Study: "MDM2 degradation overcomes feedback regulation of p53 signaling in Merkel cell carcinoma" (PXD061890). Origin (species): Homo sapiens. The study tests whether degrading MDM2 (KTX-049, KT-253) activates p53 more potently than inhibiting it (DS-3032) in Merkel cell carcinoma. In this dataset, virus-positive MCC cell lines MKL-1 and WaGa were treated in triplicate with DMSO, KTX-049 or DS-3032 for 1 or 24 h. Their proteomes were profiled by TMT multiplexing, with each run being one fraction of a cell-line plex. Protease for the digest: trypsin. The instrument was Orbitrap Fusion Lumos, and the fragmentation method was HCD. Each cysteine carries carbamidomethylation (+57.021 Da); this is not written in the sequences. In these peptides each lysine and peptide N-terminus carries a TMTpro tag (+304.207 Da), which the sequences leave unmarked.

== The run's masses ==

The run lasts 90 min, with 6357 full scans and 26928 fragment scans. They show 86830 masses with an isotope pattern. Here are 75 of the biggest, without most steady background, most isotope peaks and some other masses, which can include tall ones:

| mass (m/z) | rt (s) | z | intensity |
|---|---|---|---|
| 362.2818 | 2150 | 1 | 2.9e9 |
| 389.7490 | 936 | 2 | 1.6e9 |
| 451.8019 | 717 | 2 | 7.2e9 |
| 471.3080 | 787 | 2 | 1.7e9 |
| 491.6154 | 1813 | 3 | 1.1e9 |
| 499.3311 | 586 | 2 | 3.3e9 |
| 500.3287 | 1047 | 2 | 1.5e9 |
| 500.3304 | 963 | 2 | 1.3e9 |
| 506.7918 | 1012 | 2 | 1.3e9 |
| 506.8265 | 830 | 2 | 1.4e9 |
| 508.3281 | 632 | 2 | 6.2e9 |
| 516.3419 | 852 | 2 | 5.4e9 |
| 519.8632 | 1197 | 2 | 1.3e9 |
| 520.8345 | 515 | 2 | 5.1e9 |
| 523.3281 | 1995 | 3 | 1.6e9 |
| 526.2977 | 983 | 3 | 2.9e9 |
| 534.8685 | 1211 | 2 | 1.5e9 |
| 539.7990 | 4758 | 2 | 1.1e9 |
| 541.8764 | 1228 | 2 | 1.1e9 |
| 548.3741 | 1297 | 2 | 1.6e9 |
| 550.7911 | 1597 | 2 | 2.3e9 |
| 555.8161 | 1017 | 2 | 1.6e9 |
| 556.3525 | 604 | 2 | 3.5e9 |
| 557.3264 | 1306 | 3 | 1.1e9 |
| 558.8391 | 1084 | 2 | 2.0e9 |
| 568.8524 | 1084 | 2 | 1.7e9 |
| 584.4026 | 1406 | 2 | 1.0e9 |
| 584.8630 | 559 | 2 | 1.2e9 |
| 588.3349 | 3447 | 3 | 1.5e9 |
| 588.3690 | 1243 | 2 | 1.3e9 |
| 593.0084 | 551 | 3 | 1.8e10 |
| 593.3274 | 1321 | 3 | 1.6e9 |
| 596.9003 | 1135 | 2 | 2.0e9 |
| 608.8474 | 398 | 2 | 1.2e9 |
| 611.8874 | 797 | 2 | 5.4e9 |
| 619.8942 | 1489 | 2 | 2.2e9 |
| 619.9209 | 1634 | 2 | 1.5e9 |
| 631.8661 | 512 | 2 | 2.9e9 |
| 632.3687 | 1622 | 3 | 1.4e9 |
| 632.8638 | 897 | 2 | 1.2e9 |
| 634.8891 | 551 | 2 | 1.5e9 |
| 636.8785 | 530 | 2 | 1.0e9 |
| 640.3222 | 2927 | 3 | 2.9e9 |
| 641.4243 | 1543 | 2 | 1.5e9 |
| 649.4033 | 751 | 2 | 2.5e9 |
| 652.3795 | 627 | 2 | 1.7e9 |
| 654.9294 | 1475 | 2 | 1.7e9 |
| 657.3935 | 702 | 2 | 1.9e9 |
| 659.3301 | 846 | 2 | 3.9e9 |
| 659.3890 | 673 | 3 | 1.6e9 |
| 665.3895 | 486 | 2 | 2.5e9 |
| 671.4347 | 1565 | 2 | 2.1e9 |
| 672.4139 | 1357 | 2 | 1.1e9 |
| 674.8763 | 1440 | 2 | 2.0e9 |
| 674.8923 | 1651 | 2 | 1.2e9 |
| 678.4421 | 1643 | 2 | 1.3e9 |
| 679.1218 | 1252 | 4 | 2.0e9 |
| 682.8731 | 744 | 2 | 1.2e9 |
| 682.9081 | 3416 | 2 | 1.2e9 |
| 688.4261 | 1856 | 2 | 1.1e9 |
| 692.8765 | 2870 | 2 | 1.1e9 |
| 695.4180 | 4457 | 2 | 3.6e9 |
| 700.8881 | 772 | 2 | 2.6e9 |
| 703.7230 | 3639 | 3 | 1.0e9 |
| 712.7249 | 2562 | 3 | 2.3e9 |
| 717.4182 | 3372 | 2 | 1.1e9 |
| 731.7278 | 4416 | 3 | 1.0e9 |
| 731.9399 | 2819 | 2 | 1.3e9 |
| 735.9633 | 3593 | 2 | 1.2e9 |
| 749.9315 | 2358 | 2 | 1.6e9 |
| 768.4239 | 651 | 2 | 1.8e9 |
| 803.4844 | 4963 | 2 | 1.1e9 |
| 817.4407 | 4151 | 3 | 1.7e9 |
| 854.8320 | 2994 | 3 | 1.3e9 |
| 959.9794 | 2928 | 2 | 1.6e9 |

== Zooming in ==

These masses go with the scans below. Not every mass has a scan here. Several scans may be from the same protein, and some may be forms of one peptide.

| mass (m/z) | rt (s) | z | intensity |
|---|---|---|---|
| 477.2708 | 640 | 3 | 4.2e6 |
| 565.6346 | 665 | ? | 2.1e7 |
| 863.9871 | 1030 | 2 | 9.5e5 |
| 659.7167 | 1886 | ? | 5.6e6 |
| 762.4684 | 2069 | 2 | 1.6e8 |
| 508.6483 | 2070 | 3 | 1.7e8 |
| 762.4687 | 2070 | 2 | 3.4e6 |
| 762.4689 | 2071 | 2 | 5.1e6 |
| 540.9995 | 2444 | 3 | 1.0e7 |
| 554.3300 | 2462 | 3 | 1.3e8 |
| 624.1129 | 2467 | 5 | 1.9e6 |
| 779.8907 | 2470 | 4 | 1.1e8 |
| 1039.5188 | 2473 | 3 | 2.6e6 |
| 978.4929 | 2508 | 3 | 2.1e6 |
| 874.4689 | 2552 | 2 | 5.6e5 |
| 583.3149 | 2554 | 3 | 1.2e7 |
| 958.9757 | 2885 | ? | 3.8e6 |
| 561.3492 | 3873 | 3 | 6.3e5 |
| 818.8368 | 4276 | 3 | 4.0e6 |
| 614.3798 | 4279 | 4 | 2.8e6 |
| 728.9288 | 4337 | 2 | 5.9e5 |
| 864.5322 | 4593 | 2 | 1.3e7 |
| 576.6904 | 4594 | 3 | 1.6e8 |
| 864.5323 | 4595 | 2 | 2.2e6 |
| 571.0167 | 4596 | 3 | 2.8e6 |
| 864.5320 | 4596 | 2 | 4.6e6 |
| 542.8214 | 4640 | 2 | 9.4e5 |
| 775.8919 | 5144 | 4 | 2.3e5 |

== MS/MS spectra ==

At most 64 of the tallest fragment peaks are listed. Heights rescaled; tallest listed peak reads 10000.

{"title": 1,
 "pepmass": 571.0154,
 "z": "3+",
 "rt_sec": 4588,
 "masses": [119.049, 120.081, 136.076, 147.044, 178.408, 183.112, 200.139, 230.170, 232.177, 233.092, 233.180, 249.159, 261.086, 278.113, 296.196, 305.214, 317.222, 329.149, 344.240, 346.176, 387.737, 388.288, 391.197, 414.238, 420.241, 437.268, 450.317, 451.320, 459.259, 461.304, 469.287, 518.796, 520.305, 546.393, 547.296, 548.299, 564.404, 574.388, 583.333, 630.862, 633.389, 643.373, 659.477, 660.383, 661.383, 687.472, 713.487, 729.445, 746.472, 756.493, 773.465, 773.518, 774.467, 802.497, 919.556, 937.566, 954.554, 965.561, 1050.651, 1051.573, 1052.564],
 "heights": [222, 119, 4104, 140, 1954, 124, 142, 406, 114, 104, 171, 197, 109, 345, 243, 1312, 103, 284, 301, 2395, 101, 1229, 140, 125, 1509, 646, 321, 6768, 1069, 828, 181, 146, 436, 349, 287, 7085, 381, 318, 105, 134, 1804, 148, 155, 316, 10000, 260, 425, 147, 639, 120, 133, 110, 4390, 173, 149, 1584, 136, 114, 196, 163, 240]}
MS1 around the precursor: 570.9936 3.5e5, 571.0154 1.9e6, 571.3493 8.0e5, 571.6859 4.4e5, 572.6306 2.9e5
Potential peptides:
1) DQLIYN(-nh3)LLK (confidence 65%)
2) something unlisted (confidence 35%)
Matched peaks: y1 451.320, y2 564.404, y5 937.566, y5^2 469.287, y6 1050.651, b1 420.241, b2 548.299, b3 661.383, b4 774.467, y2-18 546.393, y3-18 659.477, y4-18 756.493, b3-18 643.373, a2 520.305, a3 633.389, a4 746.472, int YN(-nh3)-28 233.092, int YN(-nh3) 261.086, imm. Y 136.076, cleaved tag 305.214

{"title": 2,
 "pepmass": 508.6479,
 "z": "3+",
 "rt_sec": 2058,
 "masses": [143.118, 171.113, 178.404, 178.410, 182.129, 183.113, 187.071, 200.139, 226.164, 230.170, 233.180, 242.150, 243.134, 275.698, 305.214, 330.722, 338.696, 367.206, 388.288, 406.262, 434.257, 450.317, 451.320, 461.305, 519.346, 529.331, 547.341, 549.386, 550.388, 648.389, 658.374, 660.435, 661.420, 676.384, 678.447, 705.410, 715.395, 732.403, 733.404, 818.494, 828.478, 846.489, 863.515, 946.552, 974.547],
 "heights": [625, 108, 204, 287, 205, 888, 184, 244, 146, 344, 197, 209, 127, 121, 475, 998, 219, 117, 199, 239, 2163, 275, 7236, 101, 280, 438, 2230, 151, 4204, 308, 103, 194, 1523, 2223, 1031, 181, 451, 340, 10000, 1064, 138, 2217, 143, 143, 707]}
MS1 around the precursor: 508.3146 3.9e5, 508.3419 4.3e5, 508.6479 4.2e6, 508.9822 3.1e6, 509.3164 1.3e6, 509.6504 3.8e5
Potential peptides:
1) ELEGLQVK (confidence 99%)
Matched peaks: y1 451.320, y1^2 226.164, y2 550.388, y2^2 275.698, y3 678.447, b1 434.257, b2 547.341, b3 676.384, b4 733.404, b5 846.489, b6 974.547, y3-18 660.435, y3-17 661.420, b2-18 529.331, b3-18 658.374, b4-18 715.395, b5-18 828.478, a1 406.262, a2 519.346, a3 648.389, a4 705.410, a5 818.494, a6 946.552, int GL-28 143.118, int GL 171.113, int EG 187.071, int LQ 242.150, int LE 243.134, cleaved tag 305.214

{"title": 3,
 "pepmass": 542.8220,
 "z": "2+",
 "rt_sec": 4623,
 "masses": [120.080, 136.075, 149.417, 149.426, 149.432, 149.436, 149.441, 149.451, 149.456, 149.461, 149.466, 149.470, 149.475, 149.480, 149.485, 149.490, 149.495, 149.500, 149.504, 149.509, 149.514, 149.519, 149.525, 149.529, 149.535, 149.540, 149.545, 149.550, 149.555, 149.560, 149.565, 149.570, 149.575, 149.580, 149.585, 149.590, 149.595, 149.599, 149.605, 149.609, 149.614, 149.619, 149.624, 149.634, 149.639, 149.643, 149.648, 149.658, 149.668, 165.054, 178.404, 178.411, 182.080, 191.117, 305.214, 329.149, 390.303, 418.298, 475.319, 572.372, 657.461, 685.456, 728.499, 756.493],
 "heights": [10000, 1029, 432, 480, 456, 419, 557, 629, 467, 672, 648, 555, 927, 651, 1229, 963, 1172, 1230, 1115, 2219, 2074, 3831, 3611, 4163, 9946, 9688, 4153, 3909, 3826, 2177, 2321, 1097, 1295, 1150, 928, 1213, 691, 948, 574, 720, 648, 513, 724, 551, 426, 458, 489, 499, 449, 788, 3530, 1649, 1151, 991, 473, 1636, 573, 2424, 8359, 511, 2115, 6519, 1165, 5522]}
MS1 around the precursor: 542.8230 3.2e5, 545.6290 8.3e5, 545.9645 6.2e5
Potential peptides:
1) LGPLAFY (confidence 98%)
Matched peaks: y1 182.080, y2 329.149, b1 418.298, b2 475.319, b3 572.372, b4 685.456, b5 756.493, a1 390.303, a4 657.461, a5 728.499, imm. F 120.080, imm. Y 136.075, cleaved tag 305.214

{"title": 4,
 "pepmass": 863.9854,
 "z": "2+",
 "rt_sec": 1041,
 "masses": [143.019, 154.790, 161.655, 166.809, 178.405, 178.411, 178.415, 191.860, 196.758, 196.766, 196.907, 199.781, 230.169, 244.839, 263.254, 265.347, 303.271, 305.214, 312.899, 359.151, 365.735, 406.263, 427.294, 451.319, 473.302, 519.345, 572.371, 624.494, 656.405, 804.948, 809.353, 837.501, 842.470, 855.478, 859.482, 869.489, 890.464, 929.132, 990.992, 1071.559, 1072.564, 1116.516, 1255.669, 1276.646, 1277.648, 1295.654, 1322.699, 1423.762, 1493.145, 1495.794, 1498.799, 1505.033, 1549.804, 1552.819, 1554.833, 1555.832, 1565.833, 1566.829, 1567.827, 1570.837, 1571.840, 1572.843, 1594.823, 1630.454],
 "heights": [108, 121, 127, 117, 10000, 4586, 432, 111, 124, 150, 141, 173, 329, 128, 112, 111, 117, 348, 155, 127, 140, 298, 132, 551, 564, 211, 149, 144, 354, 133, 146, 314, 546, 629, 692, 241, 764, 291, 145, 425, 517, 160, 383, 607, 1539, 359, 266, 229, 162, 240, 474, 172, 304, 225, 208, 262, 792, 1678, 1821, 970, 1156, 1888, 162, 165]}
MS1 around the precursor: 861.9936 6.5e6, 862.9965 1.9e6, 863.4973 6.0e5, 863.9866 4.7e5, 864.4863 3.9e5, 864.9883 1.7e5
Potential peptides:
1) TLHPDLGTDK plus a sodium ion in place of a proton (+21.982 Da), site not determined (confidence 40%)
2) something unlisted (confidence 60%)
Matched peaks: y1 451.319, y5 837.501, y7 1071.559, b1 406.263, b2 519.345, b3 656.405, b5 890.464, b9 1276.646, cleaved tag 305.214, y7 M+1 1072.564

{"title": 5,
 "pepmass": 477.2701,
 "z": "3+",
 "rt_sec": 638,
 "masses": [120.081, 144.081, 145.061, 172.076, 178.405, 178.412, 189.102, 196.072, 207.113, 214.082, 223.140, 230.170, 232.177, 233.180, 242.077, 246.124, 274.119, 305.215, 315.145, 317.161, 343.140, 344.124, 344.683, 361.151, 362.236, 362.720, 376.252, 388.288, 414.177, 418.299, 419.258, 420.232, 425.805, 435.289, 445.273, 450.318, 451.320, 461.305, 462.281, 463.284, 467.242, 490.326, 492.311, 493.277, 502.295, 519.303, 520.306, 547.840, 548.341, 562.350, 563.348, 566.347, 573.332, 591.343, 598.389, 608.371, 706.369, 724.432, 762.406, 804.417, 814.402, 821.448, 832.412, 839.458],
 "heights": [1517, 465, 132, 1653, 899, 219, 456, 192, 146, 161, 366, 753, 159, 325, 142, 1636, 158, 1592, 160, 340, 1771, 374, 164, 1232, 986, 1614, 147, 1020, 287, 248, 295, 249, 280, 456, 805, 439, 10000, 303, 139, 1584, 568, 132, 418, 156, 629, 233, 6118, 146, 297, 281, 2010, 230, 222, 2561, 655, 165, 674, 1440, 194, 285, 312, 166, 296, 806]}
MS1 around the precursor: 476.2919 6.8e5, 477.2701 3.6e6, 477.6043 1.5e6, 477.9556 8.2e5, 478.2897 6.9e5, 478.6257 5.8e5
Potential peptides:
1) GTGAN(-nh3)GSFK (confidence 75%)
2) something unlisted (confidence 25%)
Matched peaks: y1 451.320, y2 598.389, y5 839.458, y5^2 420.232, b1 362.236, b2 463.284, b3 520.306, b4 591.343, b7 832.412, y4-18 724.432, y4-18^2 362.720, y5-18 821.448, b2-18 445.273, b3-18 502.295, b4-18 573.332, b7-18 814.402, a2 435.289, a3 492.311, a4 563.348, a7 804.417, int GS 145.061, int N(-nh3)GS 242.077, imm. F 120.081, cleaved tag 305.215

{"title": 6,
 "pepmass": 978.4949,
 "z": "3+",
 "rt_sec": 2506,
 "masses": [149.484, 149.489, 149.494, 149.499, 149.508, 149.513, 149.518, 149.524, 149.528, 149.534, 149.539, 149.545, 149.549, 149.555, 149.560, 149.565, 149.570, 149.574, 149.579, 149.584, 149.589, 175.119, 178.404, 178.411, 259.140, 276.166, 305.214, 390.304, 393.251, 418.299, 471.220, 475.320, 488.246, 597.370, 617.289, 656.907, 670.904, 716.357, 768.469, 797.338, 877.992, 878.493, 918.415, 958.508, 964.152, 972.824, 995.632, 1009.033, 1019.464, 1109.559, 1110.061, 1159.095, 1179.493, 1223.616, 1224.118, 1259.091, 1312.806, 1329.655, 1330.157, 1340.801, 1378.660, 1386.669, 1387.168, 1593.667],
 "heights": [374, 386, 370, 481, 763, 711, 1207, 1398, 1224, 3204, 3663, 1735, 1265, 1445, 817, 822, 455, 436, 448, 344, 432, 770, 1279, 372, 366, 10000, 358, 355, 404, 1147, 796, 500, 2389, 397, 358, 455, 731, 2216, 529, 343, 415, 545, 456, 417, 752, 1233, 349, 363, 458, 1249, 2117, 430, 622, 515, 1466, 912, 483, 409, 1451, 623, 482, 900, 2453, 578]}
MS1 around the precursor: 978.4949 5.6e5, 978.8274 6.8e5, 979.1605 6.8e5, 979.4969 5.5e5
Potential peptides:
1) LGPGRPLPTFPTSECTSDVEPDTR (confidence 99%)
Matched peaks: y1 175.119, y2 276.166, y4 488.246, y5 617.289, y6 716.357, y8 918.415, y9 1019.464, y10 1179.493, y14 1593.667, y14^2 797.338, b1 418.299, b2 475.320, b5^2 393.251, b7 995.632, b9^2 597.370, b10 1340.801, b10^2 670.904, b14^2 877.992, b18^2 1109.559, b19^2 1159.095, b20^2 1223.616, b22^2 1329.655, y2-17 259.140, y4-17 471.220, b5-17 768.469, a1 390.304, a10 1312.806, precursor-17^3 972.824, cleaved tag 305.214, b14^2 M+1 878.493, b18^2 M+1 1110.061, b20^2 M+1 1224.118

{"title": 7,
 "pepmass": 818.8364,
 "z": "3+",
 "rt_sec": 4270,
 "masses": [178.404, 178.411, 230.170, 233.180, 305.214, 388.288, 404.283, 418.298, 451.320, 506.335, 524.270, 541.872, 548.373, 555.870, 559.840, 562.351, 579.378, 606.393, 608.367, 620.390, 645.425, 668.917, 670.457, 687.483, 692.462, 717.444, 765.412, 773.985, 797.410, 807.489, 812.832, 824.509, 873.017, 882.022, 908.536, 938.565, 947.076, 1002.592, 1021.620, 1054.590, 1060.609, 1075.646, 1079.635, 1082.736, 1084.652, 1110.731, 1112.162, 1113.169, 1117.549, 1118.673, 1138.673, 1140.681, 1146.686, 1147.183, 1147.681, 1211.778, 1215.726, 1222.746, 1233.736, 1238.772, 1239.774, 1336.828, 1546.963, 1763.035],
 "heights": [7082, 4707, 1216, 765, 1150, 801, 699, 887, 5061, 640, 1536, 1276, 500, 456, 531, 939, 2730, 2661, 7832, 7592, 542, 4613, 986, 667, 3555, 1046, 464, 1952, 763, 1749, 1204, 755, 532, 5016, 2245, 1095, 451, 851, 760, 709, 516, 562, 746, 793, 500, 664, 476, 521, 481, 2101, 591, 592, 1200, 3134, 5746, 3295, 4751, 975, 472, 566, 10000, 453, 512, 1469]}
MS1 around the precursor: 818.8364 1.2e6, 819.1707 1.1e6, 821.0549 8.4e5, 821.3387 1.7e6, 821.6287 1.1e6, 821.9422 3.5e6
Potential peptides:
1) ILRPLNVEPPLTDLQK (confidence 99%)
Matched peaks: y1 451.320, y2 579.378, y3 692.462, y4 807.489, y5 908.536, y6 1021.620, y7 1118.673, y7^2 559.840, y8 1215.726, y8^2 608.367, b1 418.298, b3 687.483, b6^2 506.335, b7 1110.731, b7^2 555.870, b8 1239.774, b8^2 620.390, b9 1336.828, b9^2 668.917, b10^2 717.444, b11 1546.963, b11^2 773.985, b12^2 824.509, b13 1763.035, b13^2 882.022, b14^2 938.565, b15^2 1002.592, y2-17 562.351, b3-17 670.457, b8-17 1222.746, b13-18^2 873.017, a7 1082.736, a8 1211.778, precursor-18^3 812.832, int PPLTD 524.270, cleaved tag 305.214

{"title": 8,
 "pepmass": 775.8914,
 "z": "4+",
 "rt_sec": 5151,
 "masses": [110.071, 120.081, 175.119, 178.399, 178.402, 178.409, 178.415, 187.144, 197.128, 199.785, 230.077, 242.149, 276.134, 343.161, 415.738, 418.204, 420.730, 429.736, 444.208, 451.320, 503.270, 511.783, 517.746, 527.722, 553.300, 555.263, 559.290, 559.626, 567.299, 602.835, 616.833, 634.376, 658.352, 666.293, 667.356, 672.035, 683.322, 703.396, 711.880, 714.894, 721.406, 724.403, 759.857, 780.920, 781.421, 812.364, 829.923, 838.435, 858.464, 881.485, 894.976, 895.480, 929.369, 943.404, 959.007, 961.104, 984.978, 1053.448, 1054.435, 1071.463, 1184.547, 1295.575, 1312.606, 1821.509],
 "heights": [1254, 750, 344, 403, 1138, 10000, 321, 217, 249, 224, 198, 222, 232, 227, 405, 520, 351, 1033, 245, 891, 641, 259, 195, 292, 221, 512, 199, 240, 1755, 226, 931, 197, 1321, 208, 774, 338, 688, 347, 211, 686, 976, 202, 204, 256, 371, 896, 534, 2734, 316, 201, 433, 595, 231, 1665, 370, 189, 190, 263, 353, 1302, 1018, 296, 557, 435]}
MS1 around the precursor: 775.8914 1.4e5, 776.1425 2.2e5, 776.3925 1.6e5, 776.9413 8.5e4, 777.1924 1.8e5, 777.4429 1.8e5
Potential peptides:
1) EVTSHFQVTLNDIQLQMEQHNER (confidence 99%)
Matched peaks: y1 175.119, y3 418.204, y4 555.263, y5 683.322, y6 812.364, y7 943.404, y8 1071.463, y9 1184.547, y10 1312.606, b3 634.376, b4 721.406, b5 858.464, b5^2 429.736, b6^2 503.270, b7^2 567.299, b8^2 616.833, b9^2 667.356, b11^2 780.920, b12^2 838.435, b13^2 894.976, b14^2 959.007, y5-17 666.293, y8-18 1053.448, y8-17 1054.435, y8-17^2 527.722, y10-17 1295.575, b4-18 703.396, b5-18^2 420.730, b9-18^2 658.352, b10-18^2 714.894, b12-17^2 829.923, int ND 230.077, int IQ 242.149, int FQ 276.134, int LND 343.161, int TLND 444.208, imm. H 110.071, imm. F 120.081, b11^2 M+1 781.421, b13^2 M+1 895.480

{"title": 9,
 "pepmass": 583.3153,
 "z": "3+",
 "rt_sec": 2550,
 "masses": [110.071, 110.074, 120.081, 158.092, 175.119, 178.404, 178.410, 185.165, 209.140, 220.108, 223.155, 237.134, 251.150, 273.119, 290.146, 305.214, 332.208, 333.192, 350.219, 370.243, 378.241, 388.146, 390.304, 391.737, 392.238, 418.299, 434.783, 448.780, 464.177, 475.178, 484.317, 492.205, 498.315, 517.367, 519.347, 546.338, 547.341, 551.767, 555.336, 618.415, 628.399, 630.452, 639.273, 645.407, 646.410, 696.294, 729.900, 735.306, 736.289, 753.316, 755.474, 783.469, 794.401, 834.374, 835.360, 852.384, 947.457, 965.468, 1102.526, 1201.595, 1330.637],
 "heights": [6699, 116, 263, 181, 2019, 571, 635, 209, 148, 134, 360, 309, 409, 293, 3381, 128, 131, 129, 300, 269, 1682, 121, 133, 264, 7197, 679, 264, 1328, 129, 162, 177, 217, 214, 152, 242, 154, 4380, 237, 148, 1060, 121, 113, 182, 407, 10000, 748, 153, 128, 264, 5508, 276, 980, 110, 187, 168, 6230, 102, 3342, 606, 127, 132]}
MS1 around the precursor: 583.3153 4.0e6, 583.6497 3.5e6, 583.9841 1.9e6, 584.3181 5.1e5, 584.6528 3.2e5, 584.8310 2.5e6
Potential peptides:
1) LEVHLVGGFSDDR (confidence 99%)
Matched peaks: y1 175.119, y2 290.146, y4 492.205, y5 639.273, y6 696.294, y7 753.316, y8 852.384, y9 965.468, y10 1102.526, y10^2 551.767, y11 1201.595, y12 1330.637, b1 418.299, b2 547.341, b3 646.410, b4 783.469, b4^2 392.238, b5^2 448.780, b6^2 498.315, b8^2 555.336, b11^2 729.900, y1-17 158.092, y2-17 273.119, y3-17 388.146, y4-17 475.178, y7-18 735.306, y7-17 736.289, y8-18 834.374, y8-17 835.360, y9-18 947.457, b3-18 628.399, a1 390.304, a2 519.347, a3 618.415, a4 755.474, int VH-28 209.140, int HL-28 223.155, int VH 237.134, int HL 251.150, int VHL 350.219, imm. H 110.071, imm. F 120.081, cleaved tag 305.214

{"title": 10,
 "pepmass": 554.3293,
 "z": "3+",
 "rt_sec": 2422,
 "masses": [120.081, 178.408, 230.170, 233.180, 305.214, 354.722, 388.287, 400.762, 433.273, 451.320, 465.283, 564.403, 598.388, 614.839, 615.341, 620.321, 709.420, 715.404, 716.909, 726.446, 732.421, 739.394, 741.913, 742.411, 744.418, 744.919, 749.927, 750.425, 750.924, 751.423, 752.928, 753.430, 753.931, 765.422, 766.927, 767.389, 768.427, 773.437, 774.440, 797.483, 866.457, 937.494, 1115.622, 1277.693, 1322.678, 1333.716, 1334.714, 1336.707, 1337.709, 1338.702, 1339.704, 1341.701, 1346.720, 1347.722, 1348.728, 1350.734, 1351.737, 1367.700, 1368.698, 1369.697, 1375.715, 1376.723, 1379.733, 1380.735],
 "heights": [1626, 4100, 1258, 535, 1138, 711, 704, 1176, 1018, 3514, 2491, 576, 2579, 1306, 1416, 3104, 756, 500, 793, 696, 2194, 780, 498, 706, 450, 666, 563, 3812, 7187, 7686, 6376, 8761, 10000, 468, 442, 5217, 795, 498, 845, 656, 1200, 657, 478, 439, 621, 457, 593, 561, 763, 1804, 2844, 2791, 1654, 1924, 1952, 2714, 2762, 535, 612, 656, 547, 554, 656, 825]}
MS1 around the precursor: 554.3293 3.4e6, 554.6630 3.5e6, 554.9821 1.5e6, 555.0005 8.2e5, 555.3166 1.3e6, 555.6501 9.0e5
Potential peptides:
1) QLADETLLK + a sodium ion in place of a proton (+21.982 Da) (site open) (confidence 40%)
2) something unlisted (confidence 60%)
Matched peaks: y1 451.320, y2 564.403, y5^2 465.283, y7 1115.622, b1 433.273, b4 732.421, cleaved tag 305.214

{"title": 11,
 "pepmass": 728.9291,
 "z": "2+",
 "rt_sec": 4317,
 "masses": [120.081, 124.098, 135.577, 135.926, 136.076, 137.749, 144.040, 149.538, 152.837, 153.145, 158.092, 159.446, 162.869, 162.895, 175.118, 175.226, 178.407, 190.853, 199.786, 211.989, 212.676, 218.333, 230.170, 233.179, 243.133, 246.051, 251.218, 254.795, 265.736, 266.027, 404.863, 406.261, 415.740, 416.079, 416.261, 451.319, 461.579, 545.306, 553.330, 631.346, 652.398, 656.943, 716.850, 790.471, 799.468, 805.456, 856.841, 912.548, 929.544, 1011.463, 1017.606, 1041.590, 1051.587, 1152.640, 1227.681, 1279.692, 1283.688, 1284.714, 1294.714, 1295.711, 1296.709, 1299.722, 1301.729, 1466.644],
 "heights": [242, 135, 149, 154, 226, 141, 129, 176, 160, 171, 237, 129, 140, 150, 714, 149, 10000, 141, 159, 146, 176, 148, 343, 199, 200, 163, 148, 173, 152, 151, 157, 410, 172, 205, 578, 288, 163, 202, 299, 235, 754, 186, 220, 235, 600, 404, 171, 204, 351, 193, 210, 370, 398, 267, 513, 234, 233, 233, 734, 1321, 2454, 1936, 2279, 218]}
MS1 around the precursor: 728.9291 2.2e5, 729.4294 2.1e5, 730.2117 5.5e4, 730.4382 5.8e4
Potential peptides:
1) TFVFLEQLR (confidence 99%)
Matched peaks: y1 175.118, y3 416.261, y4 545.306, y6 805.456, y8 1051.587, b1 406.261, b2 553.330, b3 652.398, b4 799.468, b5 912.548, b6 1041.590, y1-17 158.092, imm. F 120.081

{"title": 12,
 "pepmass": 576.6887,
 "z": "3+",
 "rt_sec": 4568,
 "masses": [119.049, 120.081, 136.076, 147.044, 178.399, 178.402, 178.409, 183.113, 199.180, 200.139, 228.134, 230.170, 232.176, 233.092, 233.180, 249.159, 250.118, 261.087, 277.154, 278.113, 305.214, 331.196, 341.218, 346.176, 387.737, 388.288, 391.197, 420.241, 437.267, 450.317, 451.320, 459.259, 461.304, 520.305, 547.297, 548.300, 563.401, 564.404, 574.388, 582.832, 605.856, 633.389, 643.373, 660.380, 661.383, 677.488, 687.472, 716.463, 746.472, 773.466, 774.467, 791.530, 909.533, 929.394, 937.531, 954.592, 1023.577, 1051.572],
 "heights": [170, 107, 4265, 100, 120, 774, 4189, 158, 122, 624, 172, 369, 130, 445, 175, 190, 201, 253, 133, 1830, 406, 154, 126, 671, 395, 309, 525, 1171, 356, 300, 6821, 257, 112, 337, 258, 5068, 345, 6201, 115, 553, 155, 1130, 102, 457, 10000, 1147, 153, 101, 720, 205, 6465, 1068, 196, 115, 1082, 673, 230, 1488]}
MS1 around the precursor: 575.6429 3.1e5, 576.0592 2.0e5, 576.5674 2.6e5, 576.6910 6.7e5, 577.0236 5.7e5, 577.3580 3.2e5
Potential peptides:
1) DQLIYNLLK (confidence 99%)
Matched peaks: y1 451.320, y2 564.404, y3 677.488, y4 791.530, y5 954.592, b1 420.241, b2 548.300, b3 661.383, b4 774.467, b5 937.531, b6 1051.572, b3-18 643.373, a2 520.305, a3 633.389, a4 746.472, a5 909.533, a6 1023.577, int NL-28 200.139, int NL 228.134, int IY-28 249.159, int YN-28 250.118, int IY 277.154, int YN 278.113, int NLL 341.218, int IYN 391.197, imm. Y 136.076, cleaved tag 305.214

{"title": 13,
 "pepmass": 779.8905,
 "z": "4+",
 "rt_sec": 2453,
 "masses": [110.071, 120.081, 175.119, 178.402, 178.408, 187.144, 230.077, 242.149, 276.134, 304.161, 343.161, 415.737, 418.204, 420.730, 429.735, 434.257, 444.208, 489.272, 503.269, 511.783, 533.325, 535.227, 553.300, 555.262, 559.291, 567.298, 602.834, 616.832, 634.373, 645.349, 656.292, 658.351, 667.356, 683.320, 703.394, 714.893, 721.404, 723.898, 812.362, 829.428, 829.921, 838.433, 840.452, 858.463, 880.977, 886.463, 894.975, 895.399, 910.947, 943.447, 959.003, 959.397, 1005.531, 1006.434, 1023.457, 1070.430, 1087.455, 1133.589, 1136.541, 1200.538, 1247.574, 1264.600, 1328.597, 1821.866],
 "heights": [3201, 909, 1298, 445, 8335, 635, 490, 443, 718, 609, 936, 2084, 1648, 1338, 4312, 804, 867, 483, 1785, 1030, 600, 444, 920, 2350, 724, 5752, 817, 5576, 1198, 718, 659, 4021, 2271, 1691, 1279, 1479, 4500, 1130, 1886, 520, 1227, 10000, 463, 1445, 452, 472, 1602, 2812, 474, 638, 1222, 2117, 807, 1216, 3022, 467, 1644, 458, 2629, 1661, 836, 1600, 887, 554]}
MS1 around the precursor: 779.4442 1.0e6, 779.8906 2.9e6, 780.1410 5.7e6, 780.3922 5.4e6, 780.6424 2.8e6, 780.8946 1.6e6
Relative to scan 8, this peptide measures about 16.00 Da heavier. Recurring here: scan 8's b12^2, b13^2, b14^2, y1, y3, y4, y5 and y6. Shifted by that mass: that scan's y7 to 959.397, y8 to 1087.455, y9 to 1200.538, y10 to 1328.597.
Potential peptides:
1) EVTSHFQVTLNDIQLQM(ox)EQHNER (confidence 99%)
Matched peaks: y1 175.119, y2 304.161, y3 418.204, y4 555.262, y5 683.320, y6 812.362, y7 959.397, y8 1087.455, y9 1200.538, y10 1328.597, b1 434.257, b2 533.325, b3 634.373, b4 721.404, b5 858.463, b5^2 429.735, b6 1005.531, b6^2 503.269, b7 1133.589, b7^2 567.298, b8^2 616.832, b9^2 667.356, b10^2 723.898, b12^2 838.433, b13^2 894.975, b14^2 959.003, y7-64 895.399, y8-64 1023.457, y8-17 1070.430, y8-18^2 535.227, y9-64 1136.541, y10-64 1264.600, y10-17^2 656.292, b4-18 703.394, b5-18 840.452, b5-18^2 420.730, b9-18^2 658.351, b10-18^2 714.893, b12-18^2 829.428, b12-17^2 829.921, b13-17^2 886.463, int ND 230.077, int IQ 242.149, int FQ 276.134, int LND 343.161, int TLND 444.208, imm. H 110.071, imm. F 120.081

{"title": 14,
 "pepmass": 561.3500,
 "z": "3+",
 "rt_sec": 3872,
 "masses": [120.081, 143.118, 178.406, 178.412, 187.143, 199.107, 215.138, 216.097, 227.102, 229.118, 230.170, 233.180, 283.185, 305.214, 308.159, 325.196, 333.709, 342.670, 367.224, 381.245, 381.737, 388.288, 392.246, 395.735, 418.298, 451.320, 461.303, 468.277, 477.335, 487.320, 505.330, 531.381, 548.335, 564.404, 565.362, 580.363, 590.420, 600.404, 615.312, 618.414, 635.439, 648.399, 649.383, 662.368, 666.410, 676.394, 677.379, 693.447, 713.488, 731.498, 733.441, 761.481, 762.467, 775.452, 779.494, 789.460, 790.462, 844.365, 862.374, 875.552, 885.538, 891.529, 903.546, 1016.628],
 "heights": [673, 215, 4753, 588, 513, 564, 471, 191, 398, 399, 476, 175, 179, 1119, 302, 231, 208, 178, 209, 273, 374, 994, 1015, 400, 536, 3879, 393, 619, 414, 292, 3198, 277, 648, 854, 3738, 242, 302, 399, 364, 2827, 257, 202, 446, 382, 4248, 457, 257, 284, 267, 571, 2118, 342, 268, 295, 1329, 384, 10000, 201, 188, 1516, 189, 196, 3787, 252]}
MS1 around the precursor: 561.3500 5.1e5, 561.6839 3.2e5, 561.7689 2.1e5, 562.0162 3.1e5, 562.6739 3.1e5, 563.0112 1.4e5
Potential peptides:
1) SLIDGILTNK (confidence 99%)
Matched peaks: y1 451.320, y2 565.362, y2^2 283.185, y3 666.410, y3^2 333.709, y4 779.494, b1 392.246, b2 505.330, b3 618.414, b4 733.441, b5 790.462, b6 903.546, b7 1016.628, y2-17 548.335, y3-18 648.399, y3-17 649.383, y3-17^2 325.196, y4-18 761.481, y4-17 762.467, y4-18^2 381.245, y4-17^2 381.737, y5-17 875.552, b2-18 487.320, b3-18 600.404, b6-18 885.538, a2 477.335, a3 590.420, int LT-28 187.143, int LT 215.138, int TN 216.097, int ID 229.118, cleaved tag 305.214

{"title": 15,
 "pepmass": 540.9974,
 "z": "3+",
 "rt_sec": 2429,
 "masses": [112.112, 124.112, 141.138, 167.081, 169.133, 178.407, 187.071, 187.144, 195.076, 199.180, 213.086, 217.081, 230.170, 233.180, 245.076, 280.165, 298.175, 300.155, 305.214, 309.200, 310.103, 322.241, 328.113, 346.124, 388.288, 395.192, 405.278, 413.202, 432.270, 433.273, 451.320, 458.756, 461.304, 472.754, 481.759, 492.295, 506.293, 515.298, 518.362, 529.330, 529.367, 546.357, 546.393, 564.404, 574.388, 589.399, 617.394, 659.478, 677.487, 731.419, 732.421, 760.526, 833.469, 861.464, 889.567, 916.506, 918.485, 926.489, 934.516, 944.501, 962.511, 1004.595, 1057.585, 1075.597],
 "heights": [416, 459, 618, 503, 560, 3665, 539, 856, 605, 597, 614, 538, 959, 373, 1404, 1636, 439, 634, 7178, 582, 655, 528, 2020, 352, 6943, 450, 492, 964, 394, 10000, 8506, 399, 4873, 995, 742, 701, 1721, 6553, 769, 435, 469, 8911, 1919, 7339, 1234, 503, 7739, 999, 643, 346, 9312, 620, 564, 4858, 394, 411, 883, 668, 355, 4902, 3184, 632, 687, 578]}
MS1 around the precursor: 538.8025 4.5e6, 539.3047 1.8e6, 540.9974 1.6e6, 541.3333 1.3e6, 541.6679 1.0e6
Potential peptides: no confident match

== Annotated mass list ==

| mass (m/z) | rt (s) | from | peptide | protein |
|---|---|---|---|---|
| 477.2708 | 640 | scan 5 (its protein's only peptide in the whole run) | GTGAN(-nh3)GSFK (uncertain) | H1-10, if the peptide is right (rests on one peptide) |
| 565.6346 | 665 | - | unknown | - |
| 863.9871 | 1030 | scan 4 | TLHPDLGTDK and a sodium ion in place of a proton (+21.982 Da), position not fixed by the fragments (only a guess) | LDHA, if the peptide is right |
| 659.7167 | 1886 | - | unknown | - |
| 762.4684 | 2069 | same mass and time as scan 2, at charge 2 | ELEGLQVK | TXLNA |
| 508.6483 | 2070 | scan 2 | ELEGLQVK | TXLNA |
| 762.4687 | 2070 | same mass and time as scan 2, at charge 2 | ELEGLQVK | TXLNA |
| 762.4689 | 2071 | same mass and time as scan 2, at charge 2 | ELEGLQVK | TXLNA |
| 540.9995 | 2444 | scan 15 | unknown | - |
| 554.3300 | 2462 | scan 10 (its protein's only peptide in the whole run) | QLADETLLK with a sodium ion in place of a proton (+21.982 Da); the site is not settled (only a guess) | LMNB1, if the peptide is right (rests on one peptide) |
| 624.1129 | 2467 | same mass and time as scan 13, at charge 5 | EVTSHFQVTLNDIQLQM(ox)EQHNER | TXLNA |
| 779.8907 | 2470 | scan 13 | EVTSHFQVTLNDIQLQM(ox)EQHNER | TXLNA |
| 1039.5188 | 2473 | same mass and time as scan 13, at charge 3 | EVTSHFQVTLNDIQLQM(ox)EQHNER | TXLNA |
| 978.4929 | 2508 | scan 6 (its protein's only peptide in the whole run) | LGPGRPLPTFPTSECTSDVEPDTR | DDX54 (rests on one peptide) |
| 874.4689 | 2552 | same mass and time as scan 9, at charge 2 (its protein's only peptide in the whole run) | LEVHLVGGFSDDR | NTAN1 (rests on one peptide) |
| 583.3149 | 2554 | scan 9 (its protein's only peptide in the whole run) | LEVHLVGGFSDDR | NTAN1 (rests on one peptide) |
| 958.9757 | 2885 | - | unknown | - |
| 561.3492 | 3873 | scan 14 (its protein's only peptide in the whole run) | SLIDGILTNK | HSD17B13 (rests on one peptide) |
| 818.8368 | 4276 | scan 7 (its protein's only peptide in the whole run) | ILRPLNVEPPLTDLQK | CDC5L (rests on one peptide) |
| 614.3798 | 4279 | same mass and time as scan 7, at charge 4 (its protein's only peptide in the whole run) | ILRPLNVEPPLTDLQK | CDC5L (rests on one peptide) |
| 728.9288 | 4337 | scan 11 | TFVFLEQLR | SLC25A10 |
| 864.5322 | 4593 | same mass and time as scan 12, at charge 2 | DQLIYNLLK | LDHA |
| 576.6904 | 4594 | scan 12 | DQLIYNLLK | LDHA |
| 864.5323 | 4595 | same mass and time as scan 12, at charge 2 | DQLIYNLLK | LDHA |
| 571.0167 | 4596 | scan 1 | DQLIYN(-nh3)LLK (uncertain) | LDHA, if the peptide is right |
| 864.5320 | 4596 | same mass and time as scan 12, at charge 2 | DQLIYNLLK | LDHA |
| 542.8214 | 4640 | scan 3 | LGPLAFY | SLC25A10 |
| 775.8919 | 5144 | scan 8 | EVTSHFQVTLNDIQLQMEQHNER | TXLNA |

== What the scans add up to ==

- Scans 2, 8 and 13: 2 peptides of Alpha-taxilin (TXLNA, P40222). These scans cover residues 272-294 and 456-463 of its 546 residues.
- Scans 3 and 11: 2 peptides of Mitochondrial dicarboxylate carrier (SLC25A10, Q9UBX3). These scans cover residues 247-253 and 270-278 of its 287 residues.